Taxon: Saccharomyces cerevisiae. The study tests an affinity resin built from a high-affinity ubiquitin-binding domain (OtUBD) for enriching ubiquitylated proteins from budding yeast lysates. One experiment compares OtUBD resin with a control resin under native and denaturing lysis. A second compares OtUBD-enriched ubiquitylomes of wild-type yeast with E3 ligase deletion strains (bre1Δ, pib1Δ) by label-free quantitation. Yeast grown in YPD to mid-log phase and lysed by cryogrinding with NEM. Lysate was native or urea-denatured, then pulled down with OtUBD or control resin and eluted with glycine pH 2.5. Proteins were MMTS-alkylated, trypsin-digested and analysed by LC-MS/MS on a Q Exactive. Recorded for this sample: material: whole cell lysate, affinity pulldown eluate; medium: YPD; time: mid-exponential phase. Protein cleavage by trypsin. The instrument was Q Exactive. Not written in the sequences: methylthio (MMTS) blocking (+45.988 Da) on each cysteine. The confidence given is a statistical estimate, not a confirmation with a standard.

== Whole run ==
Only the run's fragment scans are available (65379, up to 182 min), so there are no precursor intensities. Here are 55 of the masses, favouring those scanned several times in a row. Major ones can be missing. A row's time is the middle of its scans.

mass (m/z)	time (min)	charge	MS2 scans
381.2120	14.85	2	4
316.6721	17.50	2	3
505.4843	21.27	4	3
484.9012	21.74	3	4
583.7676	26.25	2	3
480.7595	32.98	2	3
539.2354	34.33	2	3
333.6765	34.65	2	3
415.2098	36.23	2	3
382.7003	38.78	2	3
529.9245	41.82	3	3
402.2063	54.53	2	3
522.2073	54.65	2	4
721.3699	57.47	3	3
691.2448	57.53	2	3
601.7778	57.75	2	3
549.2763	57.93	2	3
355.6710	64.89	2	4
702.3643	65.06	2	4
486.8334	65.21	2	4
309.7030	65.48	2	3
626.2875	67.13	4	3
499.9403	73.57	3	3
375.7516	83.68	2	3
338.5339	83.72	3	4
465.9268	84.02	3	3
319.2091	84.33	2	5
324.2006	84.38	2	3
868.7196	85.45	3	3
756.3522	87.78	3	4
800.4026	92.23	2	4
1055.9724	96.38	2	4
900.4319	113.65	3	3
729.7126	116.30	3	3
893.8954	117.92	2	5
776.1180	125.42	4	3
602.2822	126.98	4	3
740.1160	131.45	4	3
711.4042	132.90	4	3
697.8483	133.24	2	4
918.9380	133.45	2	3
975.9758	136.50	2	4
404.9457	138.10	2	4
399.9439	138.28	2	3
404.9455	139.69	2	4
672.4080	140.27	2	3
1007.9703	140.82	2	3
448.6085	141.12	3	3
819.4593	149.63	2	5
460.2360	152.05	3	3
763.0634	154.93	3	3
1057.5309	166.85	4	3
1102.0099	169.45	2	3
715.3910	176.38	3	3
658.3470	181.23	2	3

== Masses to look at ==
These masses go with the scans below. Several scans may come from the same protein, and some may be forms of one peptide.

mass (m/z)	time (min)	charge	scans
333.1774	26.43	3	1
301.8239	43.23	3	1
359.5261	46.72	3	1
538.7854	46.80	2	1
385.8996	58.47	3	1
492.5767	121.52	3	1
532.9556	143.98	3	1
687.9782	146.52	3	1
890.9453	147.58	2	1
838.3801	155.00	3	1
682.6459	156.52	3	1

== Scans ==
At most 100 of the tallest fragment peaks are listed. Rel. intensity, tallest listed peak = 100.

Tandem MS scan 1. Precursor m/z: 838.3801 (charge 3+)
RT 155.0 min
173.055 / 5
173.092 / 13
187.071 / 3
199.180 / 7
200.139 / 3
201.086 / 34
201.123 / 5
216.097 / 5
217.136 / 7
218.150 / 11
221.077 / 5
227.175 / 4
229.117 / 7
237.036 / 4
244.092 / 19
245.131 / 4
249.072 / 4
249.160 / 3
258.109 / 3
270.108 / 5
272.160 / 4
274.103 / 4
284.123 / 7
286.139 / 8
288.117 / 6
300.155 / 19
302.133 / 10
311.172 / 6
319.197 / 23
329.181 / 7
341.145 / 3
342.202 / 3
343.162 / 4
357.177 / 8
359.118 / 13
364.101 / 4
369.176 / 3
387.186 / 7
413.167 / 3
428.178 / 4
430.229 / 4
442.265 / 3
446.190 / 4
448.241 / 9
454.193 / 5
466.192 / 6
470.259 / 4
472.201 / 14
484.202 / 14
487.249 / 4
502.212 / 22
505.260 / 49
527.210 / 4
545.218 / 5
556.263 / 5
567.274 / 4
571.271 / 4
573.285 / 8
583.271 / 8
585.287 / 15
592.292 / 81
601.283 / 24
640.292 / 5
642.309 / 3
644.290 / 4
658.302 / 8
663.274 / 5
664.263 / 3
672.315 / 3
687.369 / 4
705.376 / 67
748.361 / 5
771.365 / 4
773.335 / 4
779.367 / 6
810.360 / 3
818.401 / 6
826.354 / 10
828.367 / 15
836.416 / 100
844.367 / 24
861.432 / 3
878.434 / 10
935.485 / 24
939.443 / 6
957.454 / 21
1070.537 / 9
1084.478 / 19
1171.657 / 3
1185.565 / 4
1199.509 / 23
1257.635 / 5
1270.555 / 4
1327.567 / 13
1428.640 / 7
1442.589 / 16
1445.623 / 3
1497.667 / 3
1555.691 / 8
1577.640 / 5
Annotated peaks:
218.150 y2+ +AK
319.197 y3+ +T
448.241 y4+ +E
505.260 y5+ +G
592.292 y6+ +S
705.376 y7+ +L
201.086 b2+ +AE
300.155 b3+ +V
387.186 b4+ +S
502.212 b5+ +D
601.283 b6+ +V
658.302 b7+ +G
200.139 y2-H2O+
201.123 y2-NH3+
430.229 y4-H2O+
487.249 y5-H2O+
687.369 y7-H2O+
663.274 y13-H2O++
369.176 b4-H2O+
484.202 b5-H2O+
583.271 b6-H2O+
640.292 b7-H2O+
826.354 b9-NH3+
173.092 a2+
272.160 a3+
573.285 a6+
173.055 internal DG
187.071 internal AD
221.077 internal CV-CO
229.117 internal EV
244.092 internal DGA
249.072 internal CV
270.108 internal GET-H2O
274.103 internal SGE
284.123 internal VSD-H2O
286.139 internal LDG
288.117 internal GET
302.133 internal VSD
357.177 internal LDGA
359.118 internal DGAD
364.101 internal DCV
Call: AEVSDVGNAVLDGADCVM(ox)LSGETAK
Estimated confidence: 99%

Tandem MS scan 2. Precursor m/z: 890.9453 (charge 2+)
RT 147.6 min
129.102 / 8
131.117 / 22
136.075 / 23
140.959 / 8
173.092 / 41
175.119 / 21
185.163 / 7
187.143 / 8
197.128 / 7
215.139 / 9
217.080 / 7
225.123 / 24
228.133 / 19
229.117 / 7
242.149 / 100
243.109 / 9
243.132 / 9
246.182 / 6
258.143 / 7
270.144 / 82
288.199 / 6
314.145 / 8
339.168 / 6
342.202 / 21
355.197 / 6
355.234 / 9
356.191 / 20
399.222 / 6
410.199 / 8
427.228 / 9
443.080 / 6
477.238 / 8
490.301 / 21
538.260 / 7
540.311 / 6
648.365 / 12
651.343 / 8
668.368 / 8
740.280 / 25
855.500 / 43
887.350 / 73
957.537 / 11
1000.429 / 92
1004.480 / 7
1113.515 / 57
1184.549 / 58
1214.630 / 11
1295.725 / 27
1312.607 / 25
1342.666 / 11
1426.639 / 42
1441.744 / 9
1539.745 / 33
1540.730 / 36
Annotated peaks:
175.119 y1+ +R
477.238 y4+ +STN
740.280 y6+ +CN
887.350 y7+ +F
1000.429 y8+ +I
1113.515 y9+ +I
1184.549 y10+ +A
1312.607 y11+ +Q
1426.639 y12+ +N
1539.745 y13+ +I
242.149 b2+ +LQ
355.234 b3+ +I
668.368 b6+ +NQA
225.123 b2-NH3+
651.343 b6-NH3+
228.133 internal IN
243.109 internal NQ
314.145 internal NQA
356.191 internal QIN
427.228 internal INQA
Call: LQINQAIIFCNSTNR
Estimated confidence: 99%

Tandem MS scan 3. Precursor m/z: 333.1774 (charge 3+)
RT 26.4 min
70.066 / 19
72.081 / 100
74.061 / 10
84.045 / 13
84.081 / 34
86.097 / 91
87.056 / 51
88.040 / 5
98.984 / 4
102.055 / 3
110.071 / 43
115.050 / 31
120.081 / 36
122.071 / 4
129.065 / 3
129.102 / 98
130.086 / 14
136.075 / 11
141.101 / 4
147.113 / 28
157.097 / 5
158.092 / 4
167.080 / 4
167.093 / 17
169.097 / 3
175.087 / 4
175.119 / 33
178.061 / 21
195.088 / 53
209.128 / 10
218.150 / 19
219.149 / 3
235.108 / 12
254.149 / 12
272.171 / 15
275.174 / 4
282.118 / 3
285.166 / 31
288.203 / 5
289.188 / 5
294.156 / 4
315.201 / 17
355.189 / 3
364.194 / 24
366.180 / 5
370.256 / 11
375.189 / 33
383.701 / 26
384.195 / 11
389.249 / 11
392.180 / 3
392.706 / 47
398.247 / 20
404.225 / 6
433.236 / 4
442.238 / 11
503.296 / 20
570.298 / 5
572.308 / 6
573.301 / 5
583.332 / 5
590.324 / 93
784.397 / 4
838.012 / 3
Annotated peaks:
175.119 y1+ +R
288.203 y2+ +L
389.249 y3+ +T
503.296 y4+ +N
590.324 y5+ +S
364.194 y6++ +H
784.397 y7+ +G
392.706 y7++
442.238 y8++ +V
115.050 b2+ +GG
158.092 y1-NH3+
572.308 y5-H2O+
573.301 y5-NH3+
355.189 y6-H2O++
383.701 y7-H2O++
384.195 y7-NH3++
433.236 y8-H2O++
87.056 a2+
129.102 internal GV-CO
157.097 internal GV
167.093 internal GH-CO
195.088 internal GH
282.118 internal GHS
294.156 internal VGH
72.081 immonium V
74.061 immonium T
86.097 immonium L/I
110.071 immonium H
Call: GGVGHSNTLR
Estimated confidence: 99%

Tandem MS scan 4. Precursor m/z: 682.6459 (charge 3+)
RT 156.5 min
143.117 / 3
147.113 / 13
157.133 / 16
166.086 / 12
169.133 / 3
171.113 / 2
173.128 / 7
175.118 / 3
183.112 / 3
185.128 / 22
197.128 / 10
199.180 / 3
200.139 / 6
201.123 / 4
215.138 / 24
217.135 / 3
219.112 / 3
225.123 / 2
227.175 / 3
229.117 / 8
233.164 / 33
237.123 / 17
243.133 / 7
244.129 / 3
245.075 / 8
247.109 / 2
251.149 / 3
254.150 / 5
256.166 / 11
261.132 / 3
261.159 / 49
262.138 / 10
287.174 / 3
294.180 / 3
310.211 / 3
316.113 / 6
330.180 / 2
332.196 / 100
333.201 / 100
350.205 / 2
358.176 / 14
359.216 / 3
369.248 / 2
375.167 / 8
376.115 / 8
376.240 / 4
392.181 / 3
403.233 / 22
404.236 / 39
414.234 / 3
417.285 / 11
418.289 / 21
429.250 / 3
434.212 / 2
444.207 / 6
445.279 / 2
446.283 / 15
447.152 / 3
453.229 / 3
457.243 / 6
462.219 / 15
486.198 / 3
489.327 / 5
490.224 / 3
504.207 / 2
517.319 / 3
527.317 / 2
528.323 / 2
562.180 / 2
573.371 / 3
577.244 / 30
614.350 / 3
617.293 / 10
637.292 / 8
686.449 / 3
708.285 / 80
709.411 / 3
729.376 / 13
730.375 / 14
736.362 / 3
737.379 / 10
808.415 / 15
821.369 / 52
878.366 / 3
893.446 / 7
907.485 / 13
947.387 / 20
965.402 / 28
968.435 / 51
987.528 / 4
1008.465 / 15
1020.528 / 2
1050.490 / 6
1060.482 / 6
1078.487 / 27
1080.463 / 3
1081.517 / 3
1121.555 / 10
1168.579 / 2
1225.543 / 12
Annotated peaks:
147.113 y1+ +K
262.138 y2+ +D
462.219 y4+ +EA
577.244 y5+ +D
708.285 y6+ +M
821.369 y7+ +I
968.435 y8+ +F
1081.517 y9+ +L
414.234 b4+
527.317 b5+ +L
614.350 b6+ +S
729.376 b7+ +D
878.366 b8+ +C
965.402 b9+ +S
1078.487 b10+ +L
1225.543 b11+ +F
244.129 y2-H2O+
444.207 y4-H2O+
947.387 b9-H2O+
1060.482 b10-H2O+
1050.490 a10+
316.113 internal DEA
376.115 internal MDE
447.152 internal MDEA
Call: KVADLSDCSLFIMDEADK
Estimated confidence: 98%

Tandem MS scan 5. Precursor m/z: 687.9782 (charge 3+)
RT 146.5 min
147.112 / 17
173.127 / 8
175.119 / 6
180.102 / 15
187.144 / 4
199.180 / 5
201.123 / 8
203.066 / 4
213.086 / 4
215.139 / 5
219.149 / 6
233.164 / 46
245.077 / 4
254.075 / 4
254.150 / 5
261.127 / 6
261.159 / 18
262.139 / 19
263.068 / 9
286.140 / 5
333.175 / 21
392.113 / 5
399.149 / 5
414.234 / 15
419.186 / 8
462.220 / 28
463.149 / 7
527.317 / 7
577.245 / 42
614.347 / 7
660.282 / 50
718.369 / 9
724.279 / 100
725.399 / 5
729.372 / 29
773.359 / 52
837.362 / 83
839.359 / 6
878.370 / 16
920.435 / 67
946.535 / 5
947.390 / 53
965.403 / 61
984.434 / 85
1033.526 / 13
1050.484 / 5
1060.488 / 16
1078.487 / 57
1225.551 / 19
Relative to scan 4, the neutral mass is about 16.00 Da heavier. Shared peaks include scan 4's b8+, b9+, b10+, b11+, y1+, y2+, y4+ and y5+. Moved by the same mass: that scan's y6+ to 724.279, y7+ to 837.362, y8+ to 984.434.
Annotated peaks:
147.112 y1+ +K
262.139 y2+ +D
333.175 y3+ +A
462.220 y4+ +E
577.245 y5+ +D
724.279 y6+ +M(ox)
837.362 y7+ +I
419.186 y7++
984.434 y8+ +F
414.234 b4+
527.317 b5+ +L
614.347 b6+ +S
729.372 b7+ +D
878.370 b8+ +C
965.403 b9+ +S
1078.487 b10+ +L
1225.551 b11+ +F
660.282 y6-CH4SO+
920.435 y8-CH4SO+
947.390 b9-H2O+
1050.484 a10+
173.127 internal LS-CO
201.123 internal LS
203.066 internal SD
233.164 internal LF-CO
245.077 internal DE
261.127 internal IM(ox)
261.159 internal LF
263.068 internal M(ox)D
286.140 internal VAD
392.113 internal M(ox)DE
463.149 internal M(ox)DEA
Call: KVADLSDCSLFIM(ox)DEADK
Estimated confidence: 99%

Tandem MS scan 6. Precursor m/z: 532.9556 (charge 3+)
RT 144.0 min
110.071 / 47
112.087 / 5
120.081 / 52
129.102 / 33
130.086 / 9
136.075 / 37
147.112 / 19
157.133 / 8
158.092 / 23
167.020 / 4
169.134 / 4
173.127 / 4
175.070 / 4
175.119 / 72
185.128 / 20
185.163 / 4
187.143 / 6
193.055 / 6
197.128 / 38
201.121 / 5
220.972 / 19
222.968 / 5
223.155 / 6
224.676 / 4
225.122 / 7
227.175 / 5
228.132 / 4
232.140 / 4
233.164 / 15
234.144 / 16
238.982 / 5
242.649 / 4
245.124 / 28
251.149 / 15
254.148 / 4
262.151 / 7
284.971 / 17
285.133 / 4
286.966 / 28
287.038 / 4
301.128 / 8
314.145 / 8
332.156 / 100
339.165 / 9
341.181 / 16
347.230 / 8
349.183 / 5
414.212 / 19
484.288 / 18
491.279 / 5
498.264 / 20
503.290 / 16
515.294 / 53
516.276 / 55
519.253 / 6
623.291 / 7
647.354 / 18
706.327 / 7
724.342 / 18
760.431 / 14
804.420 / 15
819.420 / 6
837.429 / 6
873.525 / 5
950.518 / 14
Annotated peaks:
147.112 y1+ +K
234.144 y2+ +S
347.230 y3+ +I
484.288 y4+ +H
242.649 y4++
647.354 y5+ +Y
760.431 y6+ +L
873.525 y7+ +I
225.122 b2+ +(pyro)-QL
339.165 b3+ +N
623.291 b5+ +FH
724.342 b6+ +T
837.429 b7+ +I
950.518 b8+ +L
129.102 y1-H2O+
130.086 y1-NH3+
706.327 b6-H2O+
819.420 b7-H2O+
197.128 a2+
414.212 internal LYH
110.071 immonium H
120.081 immonium F
136.075 immonium Y
Call: (pyro)-QLNFHTILYHISK
Estimated confidence: 99%

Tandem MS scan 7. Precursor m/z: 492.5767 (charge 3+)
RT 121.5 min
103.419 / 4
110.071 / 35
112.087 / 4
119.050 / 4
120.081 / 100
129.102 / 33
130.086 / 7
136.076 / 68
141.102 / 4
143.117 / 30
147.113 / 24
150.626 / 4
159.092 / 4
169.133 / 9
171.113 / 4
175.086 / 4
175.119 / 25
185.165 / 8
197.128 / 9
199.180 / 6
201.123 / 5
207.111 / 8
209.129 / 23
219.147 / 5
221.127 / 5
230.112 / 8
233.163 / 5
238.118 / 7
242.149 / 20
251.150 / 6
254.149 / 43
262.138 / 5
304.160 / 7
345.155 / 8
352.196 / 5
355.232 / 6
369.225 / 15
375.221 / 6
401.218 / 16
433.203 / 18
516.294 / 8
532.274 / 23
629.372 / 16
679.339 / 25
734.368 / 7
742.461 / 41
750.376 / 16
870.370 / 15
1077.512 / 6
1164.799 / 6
Annotated peaks:
175.119 y1+ +R
304.160 y2+ +E
433.203 y3+ +E
532.274 y4+ +V
679.339 y5+ +F
750.376 y6+ +A
171.113 b2+ +GI
254.149 b3-H2O+
143.117 a2+
230.112 internal TQ
112.087 immonium R-NH3
120.081 immonium F
136.076 immonium Y
Call: GITQYYAFVEER
Estimated confidence: 99%

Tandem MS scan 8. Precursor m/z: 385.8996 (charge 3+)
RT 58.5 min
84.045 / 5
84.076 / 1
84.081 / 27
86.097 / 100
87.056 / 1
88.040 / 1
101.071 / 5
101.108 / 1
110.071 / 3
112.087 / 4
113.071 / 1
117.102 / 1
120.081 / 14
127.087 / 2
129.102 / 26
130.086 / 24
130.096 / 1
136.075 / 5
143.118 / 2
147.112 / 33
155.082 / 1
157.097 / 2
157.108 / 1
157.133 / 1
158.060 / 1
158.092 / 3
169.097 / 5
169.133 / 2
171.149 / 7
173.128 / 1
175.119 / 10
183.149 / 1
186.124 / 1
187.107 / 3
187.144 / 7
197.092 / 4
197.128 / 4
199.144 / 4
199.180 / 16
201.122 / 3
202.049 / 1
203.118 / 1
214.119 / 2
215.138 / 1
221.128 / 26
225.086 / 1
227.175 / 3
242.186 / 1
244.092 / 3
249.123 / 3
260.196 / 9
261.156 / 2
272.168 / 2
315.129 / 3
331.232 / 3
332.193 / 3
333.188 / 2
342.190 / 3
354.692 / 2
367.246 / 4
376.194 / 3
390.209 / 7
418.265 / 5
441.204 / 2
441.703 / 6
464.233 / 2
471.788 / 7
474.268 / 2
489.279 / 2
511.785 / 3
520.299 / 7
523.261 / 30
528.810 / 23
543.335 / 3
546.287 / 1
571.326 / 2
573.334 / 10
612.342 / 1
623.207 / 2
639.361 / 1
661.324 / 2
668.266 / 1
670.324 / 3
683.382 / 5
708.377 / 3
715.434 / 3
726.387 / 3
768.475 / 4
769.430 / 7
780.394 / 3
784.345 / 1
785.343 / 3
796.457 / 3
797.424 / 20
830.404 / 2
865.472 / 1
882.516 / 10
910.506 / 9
Annotated peaks:
147.112 y1+ +K
260.196 y2+ +I
331.232 y3+ +A
418.265 y4+ +S
715.434 y7+ +PSL
471.788 y9++ +AR
528.810 y10++ +N
214.119 b2+ +VN
129.102 y1-H2O+
130.086 y1-NH3+
242.186 y2-H2O+
201.122 y4-NH3++
197.092 b2-NH3+
520.299 b5-H2O+
186.124 a2+
342.190 internal NAR
84.081 immonium K-NH3
86.097 immonium L/I
87.056 immonium N
101.108 immonium K
112.087 immonium R-NH3
Call: VNARPSLSAIK
Estimated confidence: 99%

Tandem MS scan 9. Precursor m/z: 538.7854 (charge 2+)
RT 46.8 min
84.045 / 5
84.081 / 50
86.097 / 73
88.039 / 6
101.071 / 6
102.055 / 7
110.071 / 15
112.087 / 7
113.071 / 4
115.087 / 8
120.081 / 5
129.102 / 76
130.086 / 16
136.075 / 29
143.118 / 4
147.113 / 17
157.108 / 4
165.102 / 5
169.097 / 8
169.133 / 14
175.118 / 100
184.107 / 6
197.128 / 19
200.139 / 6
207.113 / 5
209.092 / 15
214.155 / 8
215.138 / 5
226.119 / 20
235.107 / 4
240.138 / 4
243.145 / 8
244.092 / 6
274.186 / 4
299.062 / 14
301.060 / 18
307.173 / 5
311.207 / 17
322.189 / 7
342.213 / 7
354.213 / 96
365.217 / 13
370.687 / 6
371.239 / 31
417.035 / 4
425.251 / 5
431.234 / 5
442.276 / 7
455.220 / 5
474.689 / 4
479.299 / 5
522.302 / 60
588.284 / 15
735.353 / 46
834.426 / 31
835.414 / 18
Annotated peaks:
175.118 y1+ +R
322.189 y2+ +F
588.284 y4+ +HE
735.353 y5+ +F
834.426 y6+ +V
243.145 b2+ +NK
342.213 b3+ +V
157.108 y1-H2O+
226.119 b2-NH3+
84.045 immonium E-H2O
84.081 immonium K-NH3
102.055 immonium E
110.071 immonium H
112.087 immonium R-NH3
120.081 immonium F
Call: NKVFHEFR
Estimated confidence: 95%

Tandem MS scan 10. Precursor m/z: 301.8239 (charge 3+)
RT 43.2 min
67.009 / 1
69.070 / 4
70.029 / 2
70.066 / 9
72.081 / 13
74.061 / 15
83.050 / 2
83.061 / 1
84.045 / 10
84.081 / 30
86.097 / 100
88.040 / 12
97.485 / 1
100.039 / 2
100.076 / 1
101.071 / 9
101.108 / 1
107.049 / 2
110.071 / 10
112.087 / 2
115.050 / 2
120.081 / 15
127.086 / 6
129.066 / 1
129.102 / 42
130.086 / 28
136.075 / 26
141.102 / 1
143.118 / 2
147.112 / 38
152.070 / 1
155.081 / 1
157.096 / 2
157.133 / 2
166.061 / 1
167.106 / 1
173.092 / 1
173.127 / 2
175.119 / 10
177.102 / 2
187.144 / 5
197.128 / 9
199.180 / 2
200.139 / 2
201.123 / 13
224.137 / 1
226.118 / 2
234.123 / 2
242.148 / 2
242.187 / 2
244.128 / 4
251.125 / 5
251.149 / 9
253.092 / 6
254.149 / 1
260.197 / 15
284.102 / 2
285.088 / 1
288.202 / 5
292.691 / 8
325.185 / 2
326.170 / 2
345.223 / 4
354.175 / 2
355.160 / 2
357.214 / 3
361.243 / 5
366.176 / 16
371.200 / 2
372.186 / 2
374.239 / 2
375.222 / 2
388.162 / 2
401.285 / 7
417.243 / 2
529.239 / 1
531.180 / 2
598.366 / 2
Annotated peaks:
147.112 y1+ +K
74.061 y1++
260.197 y2+ +L
375.222 y3+ +D
251.149 b2+ +LH
366.176 b3+ +D
529.239 b4+ +Y
129.102 y1-H2O+
130.086 y1-NH3+
242.187 y2-H2O+
357.214 y3-H2O+
253.092 internal HD
531.180 internal HDYD
84.081 immonium K-NH3
86.097 immonium L/I
88.040 immonium D
101.108 immonium K
110.071 immonium H
136.075 immonium Y
Call: LHDYDLK
Estimated confidence: 95%

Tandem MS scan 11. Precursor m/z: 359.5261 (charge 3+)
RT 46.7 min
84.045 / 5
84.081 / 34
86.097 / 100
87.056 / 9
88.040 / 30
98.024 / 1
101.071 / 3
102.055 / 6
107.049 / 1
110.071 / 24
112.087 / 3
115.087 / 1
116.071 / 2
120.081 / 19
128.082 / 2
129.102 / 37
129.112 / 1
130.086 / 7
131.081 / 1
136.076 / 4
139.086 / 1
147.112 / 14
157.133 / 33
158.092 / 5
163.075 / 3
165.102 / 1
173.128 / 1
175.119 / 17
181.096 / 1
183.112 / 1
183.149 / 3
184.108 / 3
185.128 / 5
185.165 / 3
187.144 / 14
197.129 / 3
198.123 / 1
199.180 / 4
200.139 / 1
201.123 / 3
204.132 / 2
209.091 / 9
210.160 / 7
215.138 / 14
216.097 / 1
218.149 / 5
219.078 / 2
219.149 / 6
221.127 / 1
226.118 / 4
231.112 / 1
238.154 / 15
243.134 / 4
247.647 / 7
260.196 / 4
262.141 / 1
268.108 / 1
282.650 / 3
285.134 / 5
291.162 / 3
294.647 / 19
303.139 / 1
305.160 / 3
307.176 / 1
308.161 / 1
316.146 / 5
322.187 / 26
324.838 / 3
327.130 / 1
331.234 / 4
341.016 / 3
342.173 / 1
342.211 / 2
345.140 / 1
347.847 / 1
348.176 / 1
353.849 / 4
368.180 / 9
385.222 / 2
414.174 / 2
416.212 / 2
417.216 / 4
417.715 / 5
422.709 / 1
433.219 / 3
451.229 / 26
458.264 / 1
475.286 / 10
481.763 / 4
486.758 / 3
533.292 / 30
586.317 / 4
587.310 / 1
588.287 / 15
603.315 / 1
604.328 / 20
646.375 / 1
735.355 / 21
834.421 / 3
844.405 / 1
The same neutral mass as scan 9, at another charge and at about the same time. Shared peaks include scan 9's b3+, y1+, y2+, y4+, y5+ and y6+.
Annotated peaks:
175.119 y1+ +R
322.187 y2+ +F
451.229 y3+ +E
226.118 y3++
588.287 y4+ +H
294.647 y4++
735.355 y5+ +F
368.180 y5++
834.421 y6+ +V
417.715 y6++
481.763 y7++ +K
342.211 b3+ +NKV
158.092 y1-NH3+
305.160 y2-NH3+
433.219 y3-H2O+
87.056 a1+
353.849 parent-NH3+++
414.174 internal FHE
84.045 immonium E-H2O
84.081 immonium K-NH3
102.055 immonium E
110.071 immonium H
112.087 immonium R-NH3
120.081 immonium F
129.112 immonium R
Call: NKVFHEFR
Estimated confidence: 99%

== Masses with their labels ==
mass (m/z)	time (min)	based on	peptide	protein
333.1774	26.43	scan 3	GGVGHSNTLR	PYK2
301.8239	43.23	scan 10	LHDYDLK	SMF3
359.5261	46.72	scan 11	NKVFHEFR	DHH1
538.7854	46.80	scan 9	NKVFHEFR	DHH1
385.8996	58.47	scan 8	VNARPSLSAIK	SMF3
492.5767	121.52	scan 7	GITQYYAFVEER	DHH1
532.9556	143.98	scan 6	(pyro)-QLNFHTILYHISK	RKM2
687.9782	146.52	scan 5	KVADLSDCSLFIM(ox)DEADK	DHH1
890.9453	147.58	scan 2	LQINQAIIFCNSTNR	DHH1
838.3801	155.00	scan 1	AEVSDVGNAVLDGADCVM(ox)LSGETAK	PYK2
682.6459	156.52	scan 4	KVADLSDCSLFIMDEADK	DHH1

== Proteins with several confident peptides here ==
- Scans 1 and 3: 2 peptides of Pyruvate kinase 2 (PYK2, P52489). These scans cover residues 315-339 and 489-498 of its 506 residues.
- Scans 2, 4, 5, 7, 9 and 11: 4 peptides of ATP-dependent RNA helicase DHH1 (DHH1, P39517). These scans cover residues 182-199, 257-268, 281-295 and 323-330 of its 506 residues.
- Scans 8 and 10: 2 peptides of Iron transporter SMF3 (SMF3, Q12078). These scans cover residues 226-232 and 237-247 of its 473 residues.